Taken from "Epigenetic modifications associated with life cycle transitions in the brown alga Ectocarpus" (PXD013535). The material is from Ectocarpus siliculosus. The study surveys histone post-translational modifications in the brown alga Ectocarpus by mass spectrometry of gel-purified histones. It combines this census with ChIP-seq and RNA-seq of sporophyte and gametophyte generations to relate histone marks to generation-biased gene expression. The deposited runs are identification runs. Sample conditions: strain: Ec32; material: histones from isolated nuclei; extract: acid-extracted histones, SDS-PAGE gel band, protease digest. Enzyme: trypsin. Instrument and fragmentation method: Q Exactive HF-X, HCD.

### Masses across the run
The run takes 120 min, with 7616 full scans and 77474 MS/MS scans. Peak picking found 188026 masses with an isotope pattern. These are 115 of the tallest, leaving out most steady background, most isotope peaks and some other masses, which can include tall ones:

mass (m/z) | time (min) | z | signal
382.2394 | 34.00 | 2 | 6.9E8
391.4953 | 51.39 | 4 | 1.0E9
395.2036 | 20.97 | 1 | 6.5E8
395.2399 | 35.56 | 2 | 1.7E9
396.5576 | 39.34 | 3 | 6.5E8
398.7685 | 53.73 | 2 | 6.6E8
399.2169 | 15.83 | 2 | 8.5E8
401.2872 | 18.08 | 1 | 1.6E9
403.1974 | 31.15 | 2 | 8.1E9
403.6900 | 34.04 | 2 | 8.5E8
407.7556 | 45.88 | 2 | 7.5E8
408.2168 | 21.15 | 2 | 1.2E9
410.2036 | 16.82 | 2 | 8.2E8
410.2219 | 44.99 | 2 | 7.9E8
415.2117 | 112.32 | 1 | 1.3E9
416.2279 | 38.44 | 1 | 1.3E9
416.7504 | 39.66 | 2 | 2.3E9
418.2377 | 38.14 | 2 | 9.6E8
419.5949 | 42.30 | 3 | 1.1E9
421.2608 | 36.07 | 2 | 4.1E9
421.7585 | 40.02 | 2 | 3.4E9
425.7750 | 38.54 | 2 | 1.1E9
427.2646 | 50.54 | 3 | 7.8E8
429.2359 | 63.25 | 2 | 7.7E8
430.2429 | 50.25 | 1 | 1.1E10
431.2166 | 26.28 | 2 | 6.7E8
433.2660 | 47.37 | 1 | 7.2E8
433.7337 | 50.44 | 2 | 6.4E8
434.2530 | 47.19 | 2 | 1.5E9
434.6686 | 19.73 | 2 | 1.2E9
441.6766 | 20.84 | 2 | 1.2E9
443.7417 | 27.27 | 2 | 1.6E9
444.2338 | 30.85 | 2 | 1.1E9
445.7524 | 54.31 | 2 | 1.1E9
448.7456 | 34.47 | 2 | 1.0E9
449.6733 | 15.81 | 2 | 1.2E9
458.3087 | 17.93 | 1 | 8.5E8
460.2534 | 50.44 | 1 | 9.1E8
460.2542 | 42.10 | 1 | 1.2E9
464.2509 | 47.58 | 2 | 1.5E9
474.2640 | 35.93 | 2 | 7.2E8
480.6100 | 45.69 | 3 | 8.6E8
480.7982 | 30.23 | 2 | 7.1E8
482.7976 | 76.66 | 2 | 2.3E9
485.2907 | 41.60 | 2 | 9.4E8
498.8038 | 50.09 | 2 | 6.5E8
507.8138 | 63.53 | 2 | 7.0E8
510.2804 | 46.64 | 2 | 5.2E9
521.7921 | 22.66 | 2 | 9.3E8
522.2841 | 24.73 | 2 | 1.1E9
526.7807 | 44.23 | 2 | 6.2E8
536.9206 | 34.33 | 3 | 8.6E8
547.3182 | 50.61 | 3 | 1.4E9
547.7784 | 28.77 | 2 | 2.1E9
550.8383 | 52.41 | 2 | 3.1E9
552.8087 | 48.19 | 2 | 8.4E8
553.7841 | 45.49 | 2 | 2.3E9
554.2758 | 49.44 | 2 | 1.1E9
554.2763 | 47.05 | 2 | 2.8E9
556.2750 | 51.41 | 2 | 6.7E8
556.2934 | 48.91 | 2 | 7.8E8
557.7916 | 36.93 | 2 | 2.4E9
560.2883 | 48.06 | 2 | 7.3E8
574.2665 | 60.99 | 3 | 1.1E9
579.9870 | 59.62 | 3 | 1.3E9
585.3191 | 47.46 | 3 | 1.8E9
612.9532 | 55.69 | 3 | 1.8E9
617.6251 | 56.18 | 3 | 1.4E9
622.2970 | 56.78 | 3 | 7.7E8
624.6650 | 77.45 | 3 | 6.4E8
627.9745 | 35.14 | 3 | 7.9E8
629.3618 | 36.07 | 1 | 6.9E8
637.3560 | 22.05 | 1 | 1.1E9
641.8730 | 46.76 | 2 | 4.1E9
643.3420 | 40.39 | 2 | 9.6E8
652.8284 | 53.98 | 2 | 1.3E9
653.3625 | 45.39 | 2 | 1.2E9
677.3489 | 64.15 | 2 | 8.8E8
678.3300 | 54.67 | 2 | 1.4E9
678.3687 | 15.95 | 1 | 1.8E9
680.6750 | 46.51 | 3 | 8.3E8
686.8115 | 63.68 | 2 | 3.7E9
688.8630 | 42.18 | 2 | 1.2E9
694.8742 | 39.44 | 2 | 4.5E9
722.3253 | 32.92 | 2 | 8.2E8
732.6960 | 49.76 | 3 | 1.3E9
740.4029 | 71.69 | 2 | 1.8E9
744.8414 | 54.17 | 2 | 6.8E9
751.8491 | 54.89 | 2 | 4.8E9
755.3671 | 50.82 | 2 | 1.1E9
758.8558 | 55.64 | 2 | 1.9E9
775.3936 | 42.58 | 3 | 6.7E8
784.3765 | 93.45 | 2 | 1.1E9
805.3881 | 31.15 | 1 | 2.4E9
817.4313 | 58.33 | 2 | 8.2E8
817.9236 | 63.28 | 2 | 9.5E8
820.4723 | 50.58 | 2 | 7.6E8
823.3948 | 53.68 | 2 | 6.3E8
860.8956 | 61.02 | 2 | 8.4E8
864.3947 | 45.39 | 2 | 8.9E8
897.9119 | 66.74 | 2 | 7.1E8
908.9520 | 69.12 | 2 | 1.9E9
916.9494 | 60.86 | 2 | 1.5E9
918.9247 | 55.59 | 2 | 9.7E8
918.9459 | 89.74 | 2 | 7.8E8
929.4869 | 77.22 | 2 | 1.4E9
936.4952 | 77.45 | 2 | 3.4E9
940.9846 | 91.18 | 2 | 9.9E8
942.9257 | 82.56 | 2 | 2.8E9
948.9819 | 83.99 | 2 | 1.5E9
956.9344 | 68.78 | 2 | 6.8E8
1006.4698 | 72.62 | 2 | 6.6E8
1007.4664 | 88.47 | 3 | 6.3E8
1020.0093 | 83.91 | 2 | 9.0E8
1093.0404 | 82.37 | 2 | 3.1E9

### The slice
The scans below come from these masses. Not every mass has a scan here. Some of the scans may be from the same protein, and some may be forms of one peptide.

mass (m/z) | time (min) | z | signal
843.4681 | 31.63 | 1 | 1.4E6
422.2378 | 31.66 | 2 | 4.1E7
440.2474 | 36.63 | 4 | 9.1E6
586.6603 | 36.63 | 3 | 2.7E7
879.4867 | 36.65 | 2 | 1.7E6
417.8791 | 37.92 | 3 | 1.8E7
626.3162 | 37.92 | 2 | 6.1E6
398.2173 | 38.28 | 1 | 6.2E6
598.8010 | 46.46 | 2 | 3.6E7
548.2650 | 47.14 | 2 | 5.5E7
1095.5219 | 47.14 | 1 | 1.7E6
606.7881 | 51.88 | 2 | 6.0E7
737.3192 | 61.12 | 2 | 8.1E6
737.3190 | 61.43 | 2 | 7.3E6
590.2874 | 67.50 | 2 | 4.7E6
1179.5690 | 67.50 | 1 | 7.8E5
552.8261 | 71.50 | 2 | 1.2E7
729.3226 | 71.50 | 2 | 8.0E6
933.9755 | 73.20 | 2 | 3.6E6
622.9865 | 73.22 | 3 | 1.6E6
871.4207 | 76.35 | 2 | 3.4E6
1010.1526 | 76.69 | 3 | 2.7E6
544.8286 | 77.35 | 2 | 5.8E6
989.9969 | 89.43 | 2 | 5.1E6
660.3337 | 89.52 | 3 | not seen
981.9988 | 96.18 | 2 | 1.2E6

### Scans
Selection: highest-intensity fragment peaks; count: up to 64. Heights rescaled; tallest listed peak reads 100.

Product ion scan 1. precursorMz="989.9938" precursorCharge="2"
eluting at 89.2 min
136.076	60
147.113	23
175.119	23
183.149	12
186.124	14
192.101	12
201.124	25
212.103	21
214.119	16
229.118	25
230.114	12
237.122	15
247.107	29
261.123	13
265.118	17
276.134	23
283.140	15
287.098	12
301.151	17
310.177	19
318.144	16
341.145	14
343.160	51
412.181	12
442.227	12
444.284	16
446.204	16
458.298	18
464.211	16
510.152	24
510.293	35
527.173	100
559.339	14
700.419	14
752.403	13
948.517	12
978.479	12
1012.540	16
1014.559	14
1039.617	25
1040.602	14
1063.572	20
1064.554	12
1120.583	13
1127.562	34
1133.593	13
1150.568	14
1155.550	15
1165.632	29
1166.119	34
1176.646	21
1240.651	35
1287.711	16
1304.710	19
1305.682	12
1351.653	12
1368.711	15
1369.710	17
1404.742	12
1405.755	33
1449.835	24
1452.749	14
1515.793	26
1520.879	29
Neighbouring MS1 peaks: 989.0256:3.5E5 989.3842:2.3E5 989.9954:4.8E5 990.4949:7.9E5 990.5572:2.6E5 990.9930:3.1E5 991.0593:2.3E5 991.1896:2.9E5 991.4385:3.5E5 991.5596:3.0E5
Shortlist:
- YTAGAFQLDLM[Oxidation]EISLYK	99%
Protein: NADH:ubiquinone oxidoreductase complex I (Esi_0013_0187, D8LEE1)
Peak assignments: 136.076 Imm-Y; 510.293 y4; 1240.651 y10; 1127.562 y9; 247.107 b2-H2O; 276.134 int GAF; 147.113 y1; 1176.646 y10-CH4SO; 212.103 int TAG-H2O; 1063.572 y9-CH4SO; 310.177 y2; 1304.710 y11-CH4SO; 265.118 b2; 1369.710 y11 iso1; 301.151 int TAGA; 446.204 b5-H2O; 464.211 b5; 1012.540 y8; 318.144 b3-H2O; 1368.711 y11; 237.122 a2; 230.114 int TAG

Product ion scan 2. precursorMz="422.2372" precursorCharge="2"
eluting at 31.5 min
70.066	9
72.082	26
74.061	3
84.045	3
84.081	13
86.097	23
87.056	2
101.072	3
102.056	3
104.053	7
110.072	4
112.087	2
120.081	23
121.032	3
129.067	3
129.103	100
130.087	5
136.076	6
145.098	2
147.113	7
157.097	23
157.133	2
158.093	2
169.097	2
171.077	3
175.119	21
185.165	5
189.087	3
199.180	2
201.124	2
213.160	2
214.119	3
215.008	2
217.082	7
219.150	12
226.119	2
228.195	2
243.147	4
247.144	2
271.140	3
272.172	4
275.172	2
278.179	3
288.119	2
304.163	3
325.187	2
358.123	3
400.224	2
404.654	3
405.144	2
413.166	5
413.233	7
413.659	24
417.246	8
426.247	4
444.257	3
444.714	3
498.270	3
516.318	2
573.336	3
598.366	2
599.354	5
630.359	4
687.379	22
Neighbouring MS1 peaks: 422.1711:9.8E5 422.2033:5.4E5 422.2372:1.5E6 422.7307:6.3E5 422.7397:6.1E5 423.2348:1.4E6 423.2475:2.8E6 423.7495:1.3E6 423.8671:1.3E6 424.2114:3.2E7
Shortlist:
- GVGGGVLER	99%
Protein: NADH:ubiquinone oxidoreductase complex I (Esi_0013_0187, D8LEE1)
Peak assignments: 129.103 a2; 72.082 Imm-V; 86.097 Imm-L/I; 157.097 b2; 687.379 y7; 175.119 y1; 417.246 y3; 413.233 parent-H2O++; 185.165 int VL-CO; 243.147 a4; 630.359 y6; 84.045 Imm-E-H2O; 214.119 b3; 304.163 y2; 102.056 Imm-E; 573.336 y5; 271.140 b4; 158.093 y1-NH3; 400.224 y3-NH3; 112.087 Imm-R-NH3; 516.318 y4; 213.160 int VL

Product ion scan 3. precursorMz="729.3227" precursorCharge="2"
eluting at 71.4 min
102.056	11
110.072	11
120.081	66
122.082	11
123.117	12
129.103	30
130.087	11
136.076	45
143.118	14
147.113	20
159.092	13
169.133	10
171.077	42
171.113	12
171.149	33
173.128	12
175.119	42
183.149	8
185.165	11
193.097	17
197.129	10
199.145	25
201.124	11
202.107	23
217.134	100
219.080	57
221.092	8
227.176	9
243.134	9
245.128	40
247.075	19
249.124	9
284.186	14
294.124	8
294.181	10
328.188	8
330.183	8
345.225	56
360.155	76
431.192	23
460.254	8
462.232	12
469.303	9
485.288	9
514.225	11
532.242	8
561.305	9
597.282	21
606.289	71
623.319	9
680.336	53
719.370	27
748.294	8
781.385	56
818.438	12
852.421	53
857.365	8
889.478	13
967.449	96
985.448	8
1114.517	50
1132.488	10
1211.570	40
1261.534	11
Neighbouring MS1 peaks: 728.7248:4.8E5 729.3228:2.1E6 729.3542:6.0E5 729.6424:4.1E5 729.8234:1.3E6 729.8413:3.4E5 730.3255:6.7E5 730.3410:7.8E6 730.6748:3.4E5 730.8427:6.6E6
Shortlist:
- DMPFDATGYDGIR	99%
Protein: NADH:ubiquinone oxidoreductase complex I (Esi_0013_0187, D8LEE1)
Peak assignments: 217.134 int PF-CO; 967.449 y9; 360.155 int PFD; 606.289 y11++; 120.081 Imm-F; 219.080 a2; 781.385 y7; 345.225 y3; 680.336 y6; 852.421 y8; 1114.517 y10; 136.076 Imm-Y; 175.119 y1; 245.128 int PF; 1211.570 y11; 431.192 int PFDA; 597.282 y11-H2O++; 247.075 b2; 193.097 int GY-CO; 143.118 int GI-CO; 171.113 int GI; 623.319 y5; 460.254 y4; 221.092 int GY; 532.242 int PFDAT

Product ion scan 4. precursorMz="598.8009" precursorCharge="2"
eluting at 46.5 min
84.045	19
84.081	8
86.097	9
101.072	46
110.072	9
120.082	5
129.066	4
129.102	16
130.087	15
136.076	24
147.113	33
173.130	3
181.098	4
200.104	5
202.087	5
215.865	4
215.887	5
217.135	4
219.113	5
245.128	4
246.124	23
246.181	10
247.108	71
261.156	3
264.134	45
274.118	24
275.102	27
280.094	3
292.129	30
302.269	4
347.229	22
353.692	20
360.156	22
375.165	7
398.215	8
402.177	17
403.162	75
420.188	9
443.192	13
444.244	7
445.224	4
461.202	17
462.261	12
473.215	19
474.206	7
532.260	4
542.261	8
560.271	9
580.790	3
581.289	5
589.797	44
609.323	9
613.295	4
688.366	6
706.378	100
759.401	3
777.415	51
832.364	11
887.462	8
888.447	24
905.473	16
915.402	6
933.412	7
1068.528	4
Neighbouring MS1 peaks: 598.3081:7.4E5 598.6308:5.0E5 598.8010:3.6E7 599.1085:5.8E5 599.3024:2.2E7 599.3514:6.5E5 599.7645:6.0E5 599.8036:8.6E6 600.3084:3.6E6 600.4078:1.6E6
Shortlist:
- QYQAPFDTVK	99%
Protein: NADH:ubiquinone oxidoreductase complex I (Esi_0013_0187, D8LEE1)
Peak assignments: 706.378 y6; 403.162 b3-NH3; 777.415 y7; 101.072 a1; 264.134 a2; 589.797 parent-H2O++; 147.113 y1; 292.129 b2; 275.102 b2-NH3; 888.447 y8-NH3; 136.076 Imm-Y; 274.118 b2-H2O; 360.156 int PFD; 347.229 y3; 353.692 y6++; 84.045 Imm-Q-NH3; 473.215 b4-H2O; 461.202 int PFDT; 402.177 b3-H2O; 129.102 y1-H2O; 905.473 y8; 130.087 y1-NH3; 462.261 y4; 832.364 b7-H2O; 246.181 y2; 560.271 int PFDTV; 420.188 b3; 609.323 y5; 887.462 y8-H2O; 84.081 Imm-K-NH3; 444.244 y4-H2O; 933.412 b8-H2O; 688.366 y6-H2O; 200.104 int QA; 120.082 Imm-F; 217.135 int PF-CO; 1068.528 y9; 245.128 int PF; 759.401 y7-H2O

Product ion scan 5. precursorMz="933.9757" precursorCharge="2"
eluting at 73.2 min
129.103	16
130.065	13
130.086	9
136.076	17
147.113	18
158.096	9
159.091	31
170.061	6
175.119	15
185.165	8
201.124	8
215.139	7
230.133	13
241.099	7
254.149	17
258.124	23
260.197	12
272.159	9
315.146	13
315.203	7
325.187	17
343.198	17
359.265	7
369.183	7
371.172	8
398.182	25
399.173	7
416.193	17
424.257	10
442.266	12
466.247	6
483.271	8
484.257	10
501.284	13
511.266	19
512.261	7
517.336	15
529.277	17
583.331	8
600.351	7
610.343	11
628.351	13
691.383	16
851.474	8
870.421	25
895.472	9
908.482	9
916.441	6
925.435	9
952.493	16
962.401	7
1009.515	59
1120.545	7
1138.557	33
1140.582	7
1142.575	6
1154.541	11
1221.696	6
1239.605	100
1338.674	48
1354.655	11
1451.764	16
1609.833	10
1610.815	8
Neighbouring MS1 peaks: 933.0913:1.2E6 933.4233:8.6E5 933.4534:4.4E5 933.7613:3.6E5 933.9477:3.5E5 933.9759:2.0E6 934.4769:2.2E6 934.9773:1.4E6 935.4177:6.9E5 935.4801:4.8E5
Shortlist:
- WAGTLVTEGGGFC[Propionamide]GTVIK	90%
Protein: NADH:ubiquinone oxidoreductase complex I (Esi_0013_0187, D8LEE1)
Peak assignments: 1239.605 y12; 1009.515 y10; 1338.674 y13; 1138.557 y11; 159.091 Imm-W; 398.182 b4-H2O; 258.124 b2; 511.266 b5-H2O; 147.113 y1; 529.277 b5; 343.198 int AGTL; 254.149 int GTL-H2O; 416.193 b4; 952.493 y9; 129.103 y1-H2O; 691.383 y6; 1451.764 y14; 517.336 y5; 315.146 b3; 501.284 a5; 628.351 b6; 260.197 y2; 1609.833 y16; 895.472 y8; 272.159 int GTL; 130.086 y1-NH3; 201.124 int VT; 215.139 int TL; 600.351 a6; 359.265 y3; 1120.545 y11-H2O

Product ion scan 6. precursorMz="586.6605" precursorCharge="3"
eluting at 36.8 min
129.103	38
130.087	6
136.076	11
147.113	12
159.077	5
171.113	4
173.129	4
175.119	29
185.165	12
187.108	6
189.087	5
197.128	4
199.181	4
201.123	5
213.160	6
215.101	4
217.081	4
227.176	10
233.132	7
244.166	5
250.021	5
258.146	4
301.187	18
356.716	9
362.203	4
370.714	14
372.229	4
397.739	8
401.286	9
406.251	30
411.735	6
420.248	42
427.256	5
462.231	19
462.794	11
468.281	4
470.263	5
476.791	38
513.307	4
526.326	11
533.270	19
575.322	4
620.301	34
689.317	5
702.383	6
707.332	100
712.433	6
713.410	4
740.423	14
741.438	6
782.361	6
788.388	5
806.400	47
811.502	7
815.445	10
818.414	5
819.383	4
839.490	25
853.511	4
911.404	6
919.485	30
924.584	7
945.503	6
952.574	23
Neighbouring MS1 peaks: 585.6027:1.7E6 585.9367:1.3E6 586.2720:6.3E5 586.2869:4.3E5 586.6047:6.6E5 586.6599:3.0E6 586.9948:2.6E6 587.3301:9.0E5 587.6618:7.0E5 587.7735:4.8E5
Shortlist:
- KPRPNFVLVSSASAER	99%
Protein: NADH:ubiquinone oxidoreductase complex I (Esi_0013_0187, D8LEE1)
Peak assignments: 707.332 y7; 806.400 y8; 420.248 b7++; 476.791 b8++; 620.301 y6; 919.485 y9; 175.119 y1; 839.490 b7; 952.574 b8; 462.231 y4; 533.270 y5; 740.423 b6; 370.714 b6++; 185.165 int VL-CO; 526.326 b9++; 815.445 y15++; 924.584 a8; 213.160 int VL; 411.735 b7-NH3++; 187.108 int VS; 689.317 y7-H2O; 788.388 y8-H2O; 159.077 int SA; 468.281 b8-NH3++; 362.203 b6-NH3++

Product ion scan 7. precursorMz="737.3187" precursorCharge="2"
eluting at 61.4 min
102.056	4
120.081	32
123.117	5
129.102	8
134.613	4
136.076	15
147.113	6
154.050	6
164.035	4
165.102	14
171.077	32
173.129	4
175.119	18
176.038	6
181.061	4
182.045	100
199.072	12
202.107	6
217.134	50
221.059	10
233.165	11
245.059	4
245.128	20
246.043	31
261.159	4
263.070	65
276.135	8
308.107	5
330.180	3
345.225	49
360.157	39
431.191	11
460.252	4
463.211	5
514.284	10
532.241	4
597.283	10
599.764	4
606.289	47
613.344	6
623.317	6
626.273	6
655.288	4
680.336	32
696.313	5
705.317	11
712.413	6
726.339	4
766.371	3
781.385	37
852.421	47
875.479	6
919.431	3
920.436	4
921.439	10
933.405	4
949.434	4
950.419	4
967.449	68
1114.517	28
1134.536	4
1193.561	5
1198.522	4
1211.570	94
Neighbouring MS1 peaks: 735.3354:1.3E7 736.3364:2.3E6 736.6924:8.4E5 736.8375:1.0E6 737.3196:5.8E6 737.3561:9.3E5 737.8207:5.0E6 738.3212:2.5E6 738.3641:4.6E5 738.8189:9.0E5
Against scan 3, the neutral mass is about 15.99 Da heavier. The peaks in common include that scan's y5, y6, y7, y8, y9, y10, y11 and y11++. Moved by the same mass: scan 3's b2 to 263.070.
Shortlist:
- DM[Oxidation]PFDATGYDGIR	99%
Protein: NADH:ubiquinone oxidoreductase complex I (Esi_0013_0187, D8LEE1)
Peak assignments: 1211.570 y11; 967.449 y9; 263.070 b2; 217.134 int PF-CO; 345.225 y3; 852.421 y8; 606.289 y11++; 360.157 int PFD; 781.385 y7; 120.081 Imm-F; 680.336 y6; 1114.517 y10; 245.128 int PF; 175.119 y1; 136.076 Imm-Y; 199.072 b2-CH4SO; 431.191 int PFDA; 705.317 parent-CH4SO++; 597.283 y11-H2O++; 623.317 y5; 1193.561 y11-H2O; 460.252 y4; 950.419 y9-NH3; 245.059 b2-H2O; 949.434 y9-H2O; 532.241 int PFDAT

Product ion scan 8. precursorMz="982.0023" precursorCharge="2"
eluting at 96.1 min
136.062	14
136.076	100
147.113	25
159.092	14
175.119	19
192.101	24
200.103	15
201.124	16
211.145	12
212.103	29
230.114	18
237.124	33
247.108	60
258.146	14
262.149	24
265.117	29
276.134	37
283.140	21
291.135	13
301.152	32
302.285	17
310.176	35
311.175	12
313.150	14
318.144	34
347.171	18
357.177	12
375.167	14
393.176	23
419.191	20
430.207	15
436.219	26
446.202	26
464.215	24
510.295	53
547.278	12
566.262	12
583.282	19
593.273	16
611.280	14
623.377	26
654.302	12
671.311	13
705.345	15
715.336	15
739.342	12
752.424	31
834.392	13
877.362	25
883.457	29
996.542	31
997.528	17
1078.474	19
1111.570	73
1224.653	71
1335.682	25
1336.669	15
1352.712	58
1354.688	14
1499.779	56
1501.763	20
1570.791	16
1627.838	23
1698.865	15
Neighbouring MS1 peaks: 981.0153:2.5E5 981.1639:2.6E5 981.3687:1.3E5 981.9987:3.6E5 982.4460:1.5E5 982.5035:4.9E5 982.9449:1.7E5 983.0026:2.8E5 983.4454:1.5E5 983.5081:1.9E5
Against scan 1, the neutral mass is about 15.98 Da lighter. The peaks in common include scan 1's b2, b5, y1, y2 and y4. Shifted by that mass: scan 1's y8 to 996.542, y9 to 1111.570, y10 to 1224.653, y11 to 1352.712.
Shortlist:
- YTAGAFQLDLMEISLYK	99%
Protein: NADH:ubiquinone oxidoreductase complex I (Esi_0013_0187, D8LEE1)
Peak assignments: 136.076 Imm-Y; 1111.570 y9; 1224.653 y10; 247.108 b2-H2O; 1352.712 y11; 1499.779 y12; 510.295 y4; 276.134 int FQ; 310.176 y2; 318.144 b3-H2O; 237.124 a2; 301.152 int TAGA; 996.542 y8; 752.424 y6; 883.457 y7; 265.117 b2; 212.103 int TAG-H2O; 446.202 b5-H2O; 623.377 y5; 436.219 a5; 1335.682 y11-NH3; 147.113 y1; 464.215 b5; 1627.838 y14; 393.176 b4; 230.114 int TAG; 347.171 int AFQ; 593.273 b6-H2O; 201.124 int IS; 200.103 int AGA; 1698.865 y15; 375.167 b4-H2O; 611.280 b6; 547.278 y9-H2O++; 739.342 b7; 357.177 int QLD

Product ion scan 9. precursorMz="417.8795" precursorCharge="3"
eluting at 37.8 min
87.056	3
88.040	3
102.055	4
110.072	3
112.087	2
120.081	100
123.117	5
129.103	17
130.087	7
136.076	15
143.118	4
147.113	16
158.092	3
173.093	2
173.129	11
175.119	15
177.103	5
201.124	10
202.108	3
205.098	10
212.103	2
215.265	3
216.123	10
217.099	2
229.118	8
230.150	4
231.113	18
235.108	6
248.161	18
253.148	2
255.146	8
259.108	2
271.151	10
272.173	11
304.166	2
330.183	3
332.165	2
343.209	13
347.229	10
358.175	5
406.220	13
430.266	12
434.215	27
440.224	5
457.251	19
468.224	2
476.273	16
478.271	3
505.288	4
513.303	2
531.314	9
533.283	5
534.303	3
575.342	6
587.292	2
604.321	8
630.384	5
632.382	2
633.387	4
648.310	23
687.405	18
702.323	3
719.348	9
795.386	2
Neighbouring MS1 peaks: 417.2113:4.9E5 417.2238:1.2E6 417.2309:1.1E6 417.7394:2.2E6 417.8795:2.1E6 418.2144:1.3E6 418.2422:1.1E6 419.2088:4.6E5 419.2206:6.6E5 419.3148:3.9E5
Shortlist:
- RNYVDFNAPR	99%
Protein: NADH:ubiquinone oxidoreductase complex I (Esi_0013_0187, D8LEE1)
Peak assignments: 120.081 Imm-F; 434.215 b3; 648.310 b5; 457.251 y4; 136.076 Imm-Y; 175.119 y1; 406.220 a3; 343.209 y3; 272.173 y2; 271.151 b2; 719.348 y6; 604.321 y5; 255.146 y2-NH3; 533.283 b4; 440.224 y4-NH3; 505.288 a4; 88.040 Imm-D; 702.323 y6-NH3; 158.092 y1-NH3; 87.056 Imm-N; 795.386 b6; 587.292 y5-NH3; 112.087 Imm-R-NH3
Further peaks fit a co-eluting peptide: FGVTPSVK/2 at m/z 417.74, with 147.113 y1; 205.098 b2; 304.166 b3; 430.266 y4; 531.314 y5; 630.384 y6; 687.405 y7

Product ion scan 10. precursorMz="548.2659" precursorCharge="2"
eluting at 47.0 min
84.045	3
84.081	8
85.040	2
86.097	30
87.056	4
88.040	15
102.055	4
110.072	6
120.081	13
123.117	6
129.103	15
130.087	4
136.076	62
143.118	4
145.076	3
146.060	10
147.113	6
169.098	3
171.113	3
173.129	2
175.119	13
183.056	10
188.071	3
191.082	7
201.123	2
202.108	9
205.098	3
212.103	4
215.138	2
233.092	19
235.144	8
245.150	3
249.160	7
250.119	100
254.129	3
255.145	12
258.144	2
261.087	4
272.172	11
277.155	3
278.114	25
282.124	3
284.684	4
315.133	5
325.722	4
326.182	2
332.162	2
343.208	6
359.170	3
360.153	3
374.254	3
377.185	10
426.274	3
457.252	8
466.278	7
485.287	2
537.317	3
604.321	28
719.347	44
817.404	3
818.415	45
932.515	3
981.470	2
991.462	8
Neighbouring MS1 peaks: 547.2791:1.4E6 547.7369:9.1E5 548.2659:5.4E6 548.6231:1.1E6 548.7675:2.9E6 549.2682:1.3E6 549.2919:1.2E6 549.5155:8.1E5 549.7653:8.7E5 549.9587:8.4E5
Relative to scan 9, this peptide measures about 156.10 Da lighter. Recurring here: scan 9's y1, y2, y3, y4, y5 and y6. Shifted by that mass: scan 9's b3 to 278.114 (b2 here), b4 to 377.185 (b3 here).
Shortlist:
- NYVDFNAPR	99%
Protein: NADH:ubiquinone oxidoreductase complex I (Esi_0013_0187, D8LEE1)
Peak assignments: 250.119 a2; 136.076 Imm-Y; 818.415 y7; 719.347 y6; 604.321 y5; 278.114 b2; 88.040 Imm-D; 120.081 Imm-F; 175.119 y1; 255.145 y2-NH3; 272.172 y2; 377.185 b3; 457.252 y4; 343.208 y3; 87.056 a1; 261.087 b2-NH3; 359.170 b3-H2O; 360.153 b3-NH3; 169.098 int AP; 981.470 y8; 326.182 y3-NH3

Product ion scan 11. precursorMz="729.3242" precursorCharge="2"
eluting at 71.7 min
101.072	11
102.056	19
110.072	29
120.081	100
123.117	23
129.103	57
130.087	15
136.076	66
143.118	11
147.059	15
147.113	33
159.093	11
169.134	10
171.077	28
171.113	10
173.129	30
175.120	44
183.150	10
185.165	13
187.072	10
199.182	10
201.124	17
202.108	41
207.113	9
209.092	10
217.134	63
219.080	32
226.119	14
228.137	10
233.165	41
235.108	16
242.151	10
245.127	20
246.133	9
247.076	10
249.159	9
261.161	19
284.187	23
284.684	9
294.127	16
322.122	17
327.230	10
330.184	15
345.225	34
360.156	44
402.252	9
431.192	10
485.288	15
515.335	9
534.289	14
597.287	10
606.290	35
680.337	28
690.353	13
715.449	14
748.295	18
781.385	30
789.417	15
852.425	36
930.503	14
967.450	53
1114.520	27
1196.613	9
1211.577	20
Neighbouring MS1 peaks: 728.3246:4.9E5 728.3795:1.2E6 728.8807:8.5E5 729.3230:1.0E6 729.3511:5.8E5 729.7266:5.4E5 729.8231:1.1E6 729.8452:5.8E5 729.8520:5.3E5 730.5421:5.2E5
Same precursor as scan 3 and at about the same time. Shared peaks include that scan's y3, y6, y7, y8, y9, y10, y11 and y11++.
Shortlist:
- DMPFDATGYDGIR	99%
Protein: NADH:ubiquinone oxidoreductase complex I (Esi_0013_0187, D8LEE1)
Peak assignments: 120.081 Imm-F; 136.076 Imm-Y; 967.450 y9; 360.156 int PFD; 175.120 y1; 852.425 y8; 606.290 y11++; 345.225 y3; 219.080 a2; 781.385 y7; 680.337 y6; 1114.520 y10; 1211.577 y11; 431.192 int PFDA; 247.076 b2; 597.287 y11-H2O++

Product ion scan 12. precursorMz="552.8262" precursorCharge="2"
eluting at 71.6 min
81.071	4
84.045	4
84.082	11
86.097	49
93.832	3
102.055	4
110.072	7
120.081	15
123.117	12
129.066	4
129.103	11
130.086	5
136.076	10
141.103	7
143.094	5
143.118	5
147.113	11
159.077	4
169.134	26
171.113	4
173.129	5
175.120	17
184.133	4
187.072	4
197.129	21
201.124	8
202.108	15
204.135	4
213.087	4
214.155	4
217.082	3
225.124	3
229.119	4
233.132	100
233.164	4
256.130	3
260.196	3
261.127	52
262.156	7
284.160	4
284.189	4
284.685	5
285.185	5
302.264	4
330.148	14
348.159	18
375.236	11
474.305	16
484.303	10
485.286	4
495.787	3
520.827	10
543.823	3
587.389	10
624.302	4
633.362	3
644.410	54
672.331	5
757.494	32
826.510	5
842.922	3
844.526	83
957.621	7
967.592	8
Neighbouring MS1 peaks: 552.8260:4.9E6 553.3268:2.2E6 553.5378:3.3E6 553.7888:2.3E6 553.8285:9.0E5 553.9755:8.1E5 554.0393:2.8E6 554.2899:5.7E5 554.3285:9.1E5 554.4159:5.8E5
Shortlist:
- M[Oxidation]LSLGLVLSR	99%
Protein: NADH:ubiquinone oxidoreductase complex I (Esi_0013_0187, D8LEE1)
Peak assignments: 233.132 a2; 844.526 y8; 644.410 y6; 261.127 b2; 86.097 Imm-L/I; 757.494 y7; 197.129 b2-CH4SO; 348.159 b3; 175.120 y1; 474.305 y4; 330.148 b3-H2O; 375.236 y3; 587.389 y5; 520.827 parent-CH4SO++; 201.124 int LS; 143.118 int LG-CO; 826.510 y8-H2O; 173.129 int LS-CO; 171.113 int LG; 284.160 b3-CH4SO; 543.823 parent-H2O++

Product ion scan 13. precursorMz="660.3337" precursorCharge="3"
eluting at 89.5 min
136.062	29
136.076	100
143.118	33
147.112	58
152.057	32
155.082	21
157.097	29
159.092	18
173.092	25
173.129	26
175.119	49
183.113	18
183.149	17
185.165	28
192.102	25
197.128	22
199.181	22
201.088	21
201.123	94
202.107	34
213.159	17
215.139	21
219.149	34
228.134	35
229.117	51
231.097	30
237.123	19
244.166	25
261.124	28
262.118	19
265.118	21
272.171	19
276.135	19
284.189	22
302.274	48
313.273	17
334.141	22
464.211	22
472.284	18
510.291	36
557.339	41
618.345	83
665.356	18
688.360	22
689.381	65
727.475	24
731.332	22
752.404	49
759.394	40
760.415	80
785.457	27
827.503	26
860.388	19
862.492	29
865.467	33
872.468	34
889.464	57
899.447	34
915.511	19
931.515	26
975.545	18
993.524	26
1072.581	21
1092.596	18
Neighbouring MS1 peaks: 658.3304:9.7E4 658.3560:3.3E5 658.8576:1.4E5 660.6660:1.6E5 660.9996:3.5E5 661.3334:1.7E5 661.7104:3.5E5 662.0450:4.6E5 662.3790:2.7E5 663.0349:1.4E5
The same neutral mass as scan 1, in a different charge state and at about the same time. The peaks in common include scan 1's b2, b5, y1 and y4.
Shortlist:
- YTAGAFQLDLM[Oxidation]EISLYK	90%
Protein: NADH:ubiquinone oxidoreductase complex I (Esi_0013_0187, D8LEE1)
Peak assignments: 136.076 Imm-Y; 147.112 y1; 510.291 y4; 899.447 y7; 464.211 b5; 265.118 b2; 237.123 a2

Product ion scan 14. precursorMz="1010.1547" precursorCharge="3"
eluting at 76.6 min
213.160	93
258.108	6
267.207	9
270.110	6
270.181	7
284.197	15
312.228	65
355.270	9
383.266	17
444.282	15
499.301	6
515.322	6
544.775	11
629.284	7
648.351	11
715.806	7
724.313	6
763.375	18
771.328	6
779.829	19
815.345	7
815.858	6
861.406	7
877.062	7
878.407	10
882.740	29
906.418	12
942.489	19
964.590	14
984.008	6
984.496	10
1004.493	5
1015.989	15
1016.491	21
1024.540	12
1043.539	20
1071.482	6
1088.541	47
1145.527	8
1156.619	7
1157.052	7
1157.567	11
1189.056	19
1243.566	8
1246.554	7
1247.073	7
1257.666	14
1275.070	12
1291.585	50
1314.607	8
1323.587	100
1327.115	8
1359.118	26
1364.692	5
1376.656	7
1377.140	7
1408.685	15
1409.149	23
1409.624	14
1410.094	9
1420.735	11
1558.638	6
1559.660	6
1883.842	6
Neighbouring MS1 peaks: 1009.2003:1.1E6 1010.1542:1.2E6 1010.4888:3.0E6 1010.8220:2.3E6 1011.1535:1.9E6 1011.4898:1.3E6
Shortlist:
- VLVAPGDSGSDERGPGGAW[Trp->Kynurenin]QPLDDVIM[Oxidation]GGR	35%
Protein: NADH:ubiquinone oxidoreductase complex I (Esi_0013_0187, D8LEE1), if the peptide is right
Peak assignments: 1323.587 y26++; 213.160 b2; 312.228 b3; 1088.541 y10; 1359.118 y27++; 1016.491 y19++ iso1; 1189.056 y23++; 763.375 y7; 383.266 b4; 1015.989 y19++; 284.197 int LVA; 906.418 y27+++; 1024.540 y10-CH4SO; 1275.070 y25++; 648.351 y6; 544.775 y10++; 878.407 y8; 355.270 a4; 1327.115 y27-CH4SO++; 1145.527 y22++; 1157.052 y23-CH4SO++; 1246.554 y24++; 270.110 int PGD

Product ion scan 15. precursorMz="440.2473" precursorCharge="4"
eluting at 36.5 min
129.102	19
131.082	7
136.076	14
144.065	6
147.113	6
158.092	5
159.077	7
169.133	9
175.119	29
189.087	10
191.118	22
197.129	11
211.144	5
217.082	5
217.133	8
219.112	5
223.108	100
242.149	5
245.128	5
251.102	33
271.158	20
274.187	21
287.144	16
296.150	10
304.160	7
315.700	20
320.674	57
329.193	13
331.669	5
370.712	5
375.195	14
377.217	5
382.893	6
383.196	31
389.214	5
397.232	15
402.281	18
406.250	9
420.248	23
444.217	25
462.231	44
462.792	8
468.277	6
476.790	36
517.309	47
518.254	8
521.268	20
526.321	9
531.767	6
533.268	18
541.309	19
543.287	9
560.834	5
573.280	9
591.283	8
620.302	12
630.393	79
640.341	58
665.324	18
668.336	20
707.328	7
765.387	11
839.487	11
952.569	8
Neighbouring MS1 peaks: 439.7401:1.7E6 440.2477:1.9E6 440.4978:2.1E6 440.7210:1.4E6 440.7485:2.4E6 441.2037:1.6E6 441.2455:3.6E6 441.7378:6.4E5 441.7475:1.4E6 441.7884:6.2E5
Same neutral mass as scan 6, at another charge and at about the same time. Recurring here: scan 6's b8, b8++, b9++, y1, y4, y5, y6 and y7.
Shortlist:
- KPRPNFVLVSSASAER	99%
Protein: NADH:ubiquinone oxidoreductase complex I (Esi_0013_0187, D8LEE1)
Peak assignments: 223.108 y4-NH3++; 640.341 y12++; 517.309 b9-H2O++; 462.231 y4; 476.790 b8++; 175.119 y1; 444.217 y4-H2O; 420.248 b7++; 533.268 y5; 375.195 y3; 620.302 y6; 839.487 b7; 526.321 b9++; 952.569 b8; 707.328 y7; 131.082 int SA-CO; 304.160 y2; 159.077 int SA; 468.277 b8-NH3++; 370.712 b6++; 158.092 y1-NH3; 560.834 b10-H2O++

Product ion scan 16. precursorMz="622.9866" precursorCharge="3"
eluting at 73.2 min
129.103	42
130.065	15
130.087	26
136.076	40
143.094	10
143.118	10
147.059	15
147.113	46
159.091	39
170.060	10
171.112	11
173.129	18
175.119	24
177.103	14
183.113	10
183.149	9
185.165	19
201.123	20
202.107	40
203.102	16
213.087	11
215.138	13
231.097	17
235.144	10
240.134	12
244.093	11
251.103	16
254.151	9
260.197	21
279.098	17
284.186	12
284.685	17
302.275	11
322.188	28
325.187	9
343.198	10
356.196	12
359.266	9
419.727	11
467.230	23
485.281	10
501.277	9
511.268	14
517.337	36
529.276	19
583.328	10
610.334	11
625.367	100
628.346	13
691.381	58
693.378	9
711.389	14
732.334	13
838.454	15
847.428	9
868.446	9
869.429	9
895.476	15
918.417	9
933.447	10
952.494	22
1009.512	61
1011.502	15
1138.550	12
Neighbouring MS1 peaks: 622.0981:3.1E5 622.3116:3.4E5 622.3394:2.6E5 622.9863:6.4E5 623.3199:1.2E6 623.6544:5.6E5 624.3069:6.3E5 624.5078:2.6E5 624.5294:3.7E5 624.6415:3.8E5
The same neutral mass as scan 5, at another charge and at about the same time. Shared peaks include that scan's y2, y3, y5, y6, y8, y9, y10 and y11.
Shortlist:
- WAGTLVTEGGGFC[Propionamide]GTVIK	90%
Protein: NADH:ubiquinone oxidoreductase complex I (Esi_0013_0187, D8LEE1)
Peak assignments: 1009.512 y10; 691.381 y6; 147.113 y1; 129.103 y1-H2O; 159.091 Imm-W; 517.337 y5; 130.087 y1-NH3; 952.494 y9; 260.197 y2; 529.276 b5; 838.454 y7; 895.476 y8; 1011.502 b11-H2O; 511.268 b5-H2O; 711.389 b7-H2O; 628.346 b6; 1138.550 y11; 610.334 b6-H2O; 244.093 int EGG; 419.727 y7++; 343.198 int AGTL; 359.266 y3

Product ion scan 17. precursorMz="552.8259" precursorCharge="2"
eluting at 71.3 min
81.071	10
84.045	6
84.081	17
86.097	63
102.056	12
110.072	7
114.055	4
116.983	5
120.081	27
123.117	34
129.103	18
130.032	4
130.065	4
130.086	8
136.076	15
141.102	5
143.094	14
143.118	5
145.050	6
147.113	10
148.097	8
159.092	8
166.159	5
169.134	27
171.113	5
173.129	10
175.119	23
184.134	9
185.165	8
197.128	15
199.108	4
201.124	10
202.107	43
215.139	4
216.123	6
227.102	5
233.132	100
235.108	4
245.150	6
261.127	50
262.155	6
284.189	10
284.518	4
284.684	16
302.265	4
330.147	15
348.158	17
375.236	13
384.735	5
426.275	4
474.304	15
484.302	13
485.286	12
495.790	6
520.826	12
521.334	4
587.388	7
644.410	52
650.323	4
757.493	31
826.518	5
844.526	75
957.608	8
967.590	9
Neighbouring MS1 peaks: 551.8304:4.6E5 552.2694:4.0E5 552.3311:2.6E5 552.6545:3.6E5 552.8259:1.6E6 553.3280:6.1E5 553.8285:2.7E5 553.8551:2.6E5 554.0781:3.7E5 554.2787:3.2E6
Same precursor as scan 12 and at about the same time. Shared peaks include scan 12's b3, y1, y3, y4, y5, y6, y7 and y8.
Shortlist:
- M[Oxidation]LSLGLVLSR	99%
Protein: NADH:ubiquinone oxidoreductase complex I (Esi_0013_0187, D8LEE1)
Peak assignments: 233.132 a2; 844.526 y8; 86.097 Imm-L/I; 644.410 y6; 261.127 b2; 757.493 y7; 175.119 y1; 348.158 b3; 330.147 b3-H2O; 474.304 y4; 197.128 b2-CH4SO; 375.236 y3; 520.826 parent-CH4SO++; 173.129 int LS-CO; 201.124 int LS; 957.608 y9; 587.388 y5; 826.518 y8-H2O; 143.118 int LG-CO; 171.113 int LG

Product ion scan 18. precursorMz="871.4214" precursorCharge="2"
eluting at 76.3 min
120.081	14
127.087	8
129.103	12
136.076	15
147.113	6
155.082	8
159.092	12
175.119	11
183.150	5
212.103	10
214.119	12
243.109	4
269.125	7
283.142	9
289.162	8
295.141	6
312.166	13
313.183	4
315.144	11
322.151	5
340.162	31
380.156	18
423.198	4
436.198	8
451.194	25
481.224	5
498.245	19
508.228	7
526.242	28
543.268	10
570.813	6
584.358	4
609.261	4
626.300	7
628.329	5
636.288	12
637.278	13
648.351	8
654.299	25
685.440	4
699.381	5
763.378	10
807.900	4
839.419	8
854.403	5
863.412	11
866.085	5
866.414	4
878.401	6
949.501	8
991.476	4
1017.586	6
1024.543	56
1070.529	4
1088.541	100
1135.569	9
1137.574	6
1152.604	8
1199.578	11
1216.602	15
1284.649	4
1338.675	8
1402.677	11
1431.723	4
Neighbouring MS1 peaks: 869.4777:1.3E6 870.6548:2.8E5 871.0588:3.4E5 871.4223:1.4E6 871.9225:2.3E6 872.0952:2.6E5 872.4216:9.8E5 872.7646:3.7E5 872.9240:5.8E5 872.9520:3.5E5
Shortlist:
- GPGGAWQPLDDVIM[Oxidation]GGR	99%
Protein: NADH:ubiquinone oxidoreductase complex I (Esi_0013_0187, D8LEE1)
Peak assignments: 1088.541 y10; 1024.543 y10-CH4SO; 340.162 b5; 526.242 b6; 654.299 b7; 498.245 a6; 1216.602 y11; 312.166 a5; 637.278 b7-NH3; 159.092 Imm-W; 636.288 b7-H2O; 1402.677 y12; 175.119 y1; 315.144 int WQ; 1199.578 y11-NH3; 763.378 y7; 212.103 b3; 283.142 int PGGA; 1338.675 y12-CH4SO; 1152.604 y11-CH4SO; 839.419 parent-CH4SO++; 155.082 b2; 436.198 y4; 648.351 y6; 127.087 a2; 289.162 y3; 508.228 b6-H2O; 269.125 b4; 878.401 y8; 322.151 b5-H2O; 699.381 y7-CH4SO; 1070.529 y10-H2O

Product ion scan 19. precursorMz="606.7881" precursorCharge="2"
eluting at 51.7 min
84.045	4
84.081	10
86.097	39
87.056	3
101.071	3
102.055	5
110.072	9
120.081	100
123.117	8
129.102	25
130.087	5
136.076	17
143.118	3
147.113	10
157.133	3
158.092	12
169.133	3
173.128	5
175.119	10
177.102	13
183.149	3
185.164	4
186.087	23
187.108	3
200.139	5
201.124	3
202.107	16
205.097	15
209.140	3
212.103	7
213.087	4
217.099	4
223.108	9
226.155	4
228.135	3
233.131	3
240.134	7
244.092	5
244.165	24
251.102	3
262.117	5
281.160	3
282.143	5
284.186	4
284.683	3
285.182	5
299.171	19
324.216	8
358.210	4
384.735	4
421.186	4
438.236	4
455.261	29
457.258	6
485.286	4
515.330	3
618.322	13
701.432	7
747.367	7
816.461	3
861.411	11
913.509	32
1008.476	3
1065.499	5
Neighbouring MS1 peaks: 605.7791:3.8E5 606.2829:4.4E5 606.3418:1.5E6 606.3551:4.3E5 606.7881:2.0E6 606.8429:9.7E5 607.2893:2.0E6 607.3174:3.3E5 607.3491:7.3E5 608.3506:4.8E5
Shortlist:
- FGFNEYPNPK	99%
Protein: NADH:ubiquinone oxidoreductase complex I (Esi_0013_0187, D8LEE1)
Peak assignments: 120.081 Imm-F; 455.261 y4; 129.102 y1-H2O; 244.165 y2; 136.076 Imm-Y; 205.097 b2; 177.102 a2; 618.322 y5; 861.411 y7; 84.081 Imm-K-NH3; 147.113 y1; 747.367 y6; 212.103 int PN; 262.117 int FN; 130.087 y1-NH3; 244.092 int NE; 1065.499 y9; 102.055 Imm-E; 226.155 y2-H2O; 438.236 y4-NH3; 358.210 y3; 84.045 Imm-E-H2O; 87.056 Imm-N; 1008.476 y8

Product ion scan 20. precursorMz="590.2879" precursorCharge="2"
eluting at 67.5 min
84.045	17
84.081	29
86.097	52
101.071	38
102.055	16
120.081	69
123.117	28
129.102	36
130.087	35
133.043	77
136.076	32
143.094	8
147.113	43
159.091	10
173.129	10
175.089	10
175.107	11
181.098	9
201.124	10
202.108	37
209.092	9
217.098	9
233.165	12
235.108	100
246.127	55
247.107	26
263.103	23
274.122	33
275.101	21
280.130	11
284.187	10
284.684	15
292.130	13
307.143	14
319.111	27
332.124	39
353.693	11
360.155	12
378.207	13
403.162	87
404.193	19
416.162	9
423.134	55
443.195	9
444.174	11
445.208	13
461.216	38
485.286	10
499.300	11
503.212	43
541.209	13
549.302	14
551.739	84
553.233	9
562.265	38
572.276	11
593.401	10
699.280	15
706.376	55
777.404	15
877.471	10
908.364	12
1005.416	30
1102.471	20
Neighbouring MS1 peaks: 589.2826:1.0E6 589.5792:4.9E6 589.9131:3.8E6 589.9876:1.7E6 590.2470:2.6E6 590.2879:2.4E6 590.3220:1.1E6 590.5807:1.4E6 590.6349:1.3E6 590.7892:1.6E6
Against scan 4, this peptide measures about 17.03 Da lighter. Recurring here: that scan's y1, y6, y6++ and y7. Moved by the same mass: that scan's b2 to 275.101, b3 to 403.162.
Shortlist:
- [Gln->pyro-Glu]-QYQAPFDTVK	90%
Protein: NADH:ubiquinone oxidoreductase complex I (Esi_0013_0187, D8LEE1)
Peak assignments: 403.162 b3; 120.081 Imm-F; 706.376 y6; 147.113 y1; 101.071 Imm-Q; 129.102 y1-H2O; 130.087 y1-NH3; 136.076 Imm-Y; 84.081 Imm-K-NH3; 247.107 a2; 275.101 b2; 84.045 a1; 777.404 y7; 360.155 int PFD; 353.693 y6++; 553.233 b5-H2O

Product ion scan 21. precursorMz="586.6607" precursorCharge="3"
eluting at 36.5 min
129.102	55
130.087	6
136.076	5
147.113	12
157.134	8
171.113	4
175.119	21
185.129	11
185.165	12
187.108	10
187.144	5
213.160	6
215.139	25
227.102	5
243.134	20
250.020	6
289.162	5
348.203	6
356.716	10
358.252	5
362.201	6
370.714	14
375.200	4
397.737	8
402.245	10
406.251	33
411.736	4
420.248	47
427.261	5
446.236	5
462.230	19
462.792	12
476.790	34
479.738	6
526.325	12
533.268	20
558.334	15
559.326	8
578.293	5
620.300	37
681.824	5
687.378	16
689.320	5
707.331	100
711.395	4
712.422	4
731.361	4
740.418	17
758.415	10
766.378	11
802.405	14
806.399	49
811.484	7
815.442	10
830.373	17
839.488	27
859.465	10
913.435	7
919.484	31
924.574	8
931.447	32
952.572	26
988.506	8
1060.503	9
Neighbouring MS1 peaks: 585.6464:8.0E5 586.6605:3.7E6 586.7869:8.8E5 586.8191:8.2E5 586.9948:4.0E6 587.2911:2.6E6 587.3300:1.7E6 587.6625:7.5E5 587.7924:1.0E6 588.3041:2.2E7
The same neutral mass as scan 15, at another charge and at about the same time. Shared peaks include that scan's b8++, b9++, y1, y3, y4, y5, y6 and y7.
Shortlist:
- KPRPNFVLVSSASAER	99%
Protein: NADH:ubiquinone oxidoreductase complex I (Esi_0013_0187, D8LEE1)
Peak assignments: 707.331 y7; 806.399 y8; 420.248 b7++; 620.300 y6; 476.790 b8++; 919.484 y9; 839.488 b7; 952.572 b8; 175.119 y1; 533.268 y5; 462.230 y4; 740.418 b6; 370.714 b6++; 185.165 int VL-CO; 526.325 b9++; 815.442 y15++; 187.108 int VS; 924.574 a8; 213.160 int VL; 362.201 b6-NH3++; 689.320 y7-H2O; 712.422 a6; 411.736 b7-NH3++; 375.200 y3; 711.395 int PRPNFV
Further peaks fit a co-eluting peptide: LEEDEGVINR/2 at m/z 587.29, with 243.134 b2; 289.162 y2; 402.245 y3; 558.334 y5; 687.378 y6; 802.405 y7; 931.447 y8

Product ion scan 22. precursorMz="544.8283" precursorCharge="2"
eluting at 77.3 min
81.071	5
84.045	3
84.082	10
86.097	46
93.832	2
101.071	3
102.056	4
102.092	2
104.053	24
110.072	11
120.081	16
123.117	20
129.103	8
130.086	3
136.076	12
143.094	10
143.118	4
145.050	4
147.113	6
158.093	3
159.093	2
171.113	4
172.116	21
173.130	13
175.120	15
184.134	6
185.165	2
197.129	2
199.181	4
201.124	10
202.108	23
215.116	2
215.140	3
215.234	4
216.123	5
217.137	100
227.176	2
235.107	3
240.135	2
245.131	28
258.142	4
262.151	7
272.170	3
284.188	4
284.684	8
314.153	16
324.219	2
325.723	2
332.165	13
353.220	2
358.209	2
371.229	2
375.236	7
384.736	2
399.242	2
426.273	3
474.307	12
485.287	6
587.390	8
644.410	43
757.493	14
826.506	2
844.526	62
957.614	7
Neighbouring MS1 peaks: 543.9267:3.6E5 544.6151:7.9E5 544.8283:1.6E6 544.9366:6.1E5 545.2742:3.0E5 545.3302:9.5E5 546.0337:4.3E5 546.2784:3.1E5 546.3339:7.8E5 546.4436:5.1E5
Against scan 17, the neutral mass is about 16.00 Da lighter. The peaks in common include that scan's y1, y3, y4, y5, y6, y7, y8 and y9. Shifted by that mass: scan 17's b2 to 245.131, b3 to 332.165.
Shortlist:
- MLSLGLVLSR	99%
Protein: NADH:ubiquinone oxidoreductase complex I (Esi_0013_0187, D8LEE1)
Peak assignments: 217.137 a2; 844.526 y8; 86.097 Imm-L/I; 644.410 y6; 245.131 b2; 104.053 Imm-M; 314.153 b3-H2O; 175.120 y1; 757.493 y7; 332.165 b3; 173.130 int LS-CO; 474.307 y4; 201.124 int LS; 587.390 y5; 375.236 y3; 262.151 y2; 957.614 y9; 143.118 int LG-CO; 171.113 int LG; 158.093 y1-NH3; 358.209 y3-NH3; 371.229 int LSLG

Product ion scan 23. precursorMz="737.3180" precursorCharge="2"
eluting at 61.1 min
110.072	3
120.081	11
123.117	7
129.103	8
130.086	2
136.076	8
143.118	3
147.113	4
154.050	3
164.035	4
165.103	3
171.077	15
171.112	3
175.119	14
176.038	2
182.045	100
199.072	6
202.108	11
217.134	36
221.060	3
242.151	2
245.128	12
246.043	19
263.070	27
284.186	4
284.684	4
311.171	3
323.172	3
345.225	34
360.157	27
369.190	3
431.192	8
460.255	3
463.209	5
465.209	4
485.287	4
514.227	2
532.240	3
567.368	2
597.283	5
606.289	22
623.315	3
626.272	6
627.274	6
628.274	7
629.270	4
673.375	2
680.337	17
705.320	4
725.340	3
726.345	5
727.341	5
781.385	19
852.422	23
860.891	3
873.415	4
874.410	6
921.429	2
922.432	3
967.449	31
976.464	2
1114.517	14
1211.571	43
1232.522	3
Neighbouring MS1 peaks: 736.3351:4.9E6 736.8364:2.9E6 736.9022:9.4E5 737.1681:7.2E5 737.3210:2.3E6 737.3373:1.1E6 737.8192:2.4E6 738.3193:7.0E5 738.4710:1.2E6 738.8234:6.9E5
The same precursor as scan 7 and at about the same time. Recurring here: that scan's y5, y6, y7, y8, y9, y10, y11 and y11++.
Shortlist:
- DM[Oxidation]PFDATGYDGIR	99%
Protein: NADH:ubiquinone oxidoreductase complex I (Esi_0013_0187, D8LEE1)
Peak assignments: 1211.571 y11; 217.134 int PF-CO; 345.225 y3; 967.449 y9; 360.157 int PFD; 263.070 b2; 852.422 y8; 606.289 y11++; 781.385 y7; 680.337 y6; 175.119 y1; 1114.517 y10; 245.128 int PF; 120.081 Imm-F; 136.076 Imm-Y; 431.192 int PFDA; 199.072 b2-CH4SO; 597.283 y11-H2O++; 705.320 parent-CH4SO++; 623.315 y5; 460.255 y4; 171.112 int GI; 143.118 int GI-CO; 532.240 int PFDAT

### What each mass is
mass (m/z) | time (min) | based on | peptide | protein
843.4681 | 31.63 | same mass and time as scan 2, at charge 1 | GVGGGVLER | NADH:ubiquinone oxidoreductase complex I (D8LEE1)
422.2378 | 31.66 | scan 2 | GVGGGVLER | NADH:ubiquinone oxidoreductase complex I (D8LEE1)
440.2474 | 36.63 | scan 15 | KPRPNFVLVSSASAER | NADH:ubiquinone oxidoreductase complex I (D8LEE1)
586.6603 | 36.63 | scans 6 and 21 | KPRPNFVLVSSASAER | NADH:ubiquinone oxidoreductase complex I (D8LEE1)
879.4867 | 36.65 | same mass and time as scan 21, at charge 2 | KPRPNFVLVSSASAER | NADH:ubiquinone oxidoreductase complex I (D8LEE1)
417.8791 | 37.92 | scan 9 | RNYVDFNAPR | NADH:ubiquinone oxidoreductase complex I (D8LEE1)
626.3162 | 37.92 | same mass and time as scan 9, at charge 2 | RNYVDFNAPR | NADH:ubiquinone oxidoreductase complex I (D8LEE1)
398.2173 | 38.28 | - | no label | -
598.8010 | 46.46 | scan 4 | QYQAPFDTVK | NADH:ubiquinone oxidoreductase complex I (D8LEE1)
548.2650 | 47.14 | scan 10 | NYVDFNAPR | NADH:ubiquinone oxidoreductase complex I (D8LEE1)
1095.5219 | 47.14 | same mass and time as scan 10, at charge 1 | NYVDFNAPR | NADH:ubiquinone oxidoreductase complex I (D8LEE1)
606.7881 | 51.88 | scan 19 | FGFNEYPNPK | NADH:ubiquinone oxidoreductase complex I (D8LEE1)
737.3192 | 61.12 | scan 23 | DM[Oxidation]PFDATGYDGIR | NADH:ubiquinone oxidoreductase complex I (D8LEE1)
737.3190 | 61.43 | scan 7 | DM[Oxidation]PFDATGYDGIR | NADH:ubiquinone oxidoreductase complex I (D8LEE1)
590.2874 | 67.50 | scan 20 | [Gln->pyro-Glu]-QYQAPFDTVK | NADH:ubiquinone oxidoreductase complex I (D8LEE1)
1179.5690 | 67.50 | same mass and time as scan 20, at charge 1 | [Gln->pyro-Glu]-QYQAPFDTVK | NADH:ubiquinone oxidoreductase complex I (D8LEE1)
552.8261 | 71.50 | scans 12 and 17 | M[Oxidation]LSLGLVLSR | NADH:ubiquinone oxidoreductase complex I (D8LEE1)
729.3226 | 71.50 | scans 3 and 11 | DMPFDATGYDGIR | NADH:ubiquinone oxidoreductase complex I (D8LEE1)
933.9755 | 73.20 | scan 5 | WAGTLVTEGGGFC[Propionamide]GTVIK | NADH:ubiquinone oxidoreductase complex I (D8LEE1)
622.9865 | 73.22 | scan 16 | WAGTLVTEGGGFC[Propionamide]GTVIK | NADH:ubiquinone oxidoreductase complex I (D8LEE1)
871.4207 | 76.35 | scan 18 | GPGGAWQPLDDVIM[Oxidation]GGR | NADH:ubiquinone oxidoreductase complex I (D8LEE1)
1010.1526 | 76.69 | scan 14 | VLVAPGDSGSDERGPGGAW[Trp->Kynurenin]QPLDDVIM[Oxidation]GGR (only a guess) | NADH:ubiquinone oxidoreductase complex I (D8LEE1), if the peptide is right
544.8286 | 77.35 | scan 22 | MLSLGLVLSR | NADH:ubiquinone oxidoreductase complex I (D8LEE1)
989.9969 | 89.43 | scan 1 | YTAGAFQLDLM[Oxidation]EISLYK | NADH:ubiquinone oxidoreductase complex I (D8LEE1)
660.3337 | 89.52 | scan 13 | YTAGAFQLDLM[Oxidation]EISLYK | NADH:ubiquinone oxidoreductase complex I (D8LEE1)
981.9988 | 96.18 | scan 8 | YTAGAFQLDLMEISLYK | NADH:ubiquinone oxidoreductase complex I (D8LEE1)

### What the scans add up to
- Scans 1, 2, 3, 4, 5, 6, 7, 8, 9, 10, 11, 12, 13, 15, 16, 17, 18, 19, 20, 21, 22 and 23: 11 peptides of NADH:ubiquinone oxidoreductase complex I (Esi_0013_0187, D8LEE1). These scans cover residues 230-246, 254-262, 271-301, 328-337, 355-364 and 374-426 of its 603 residues. Scan 14 may belong here too.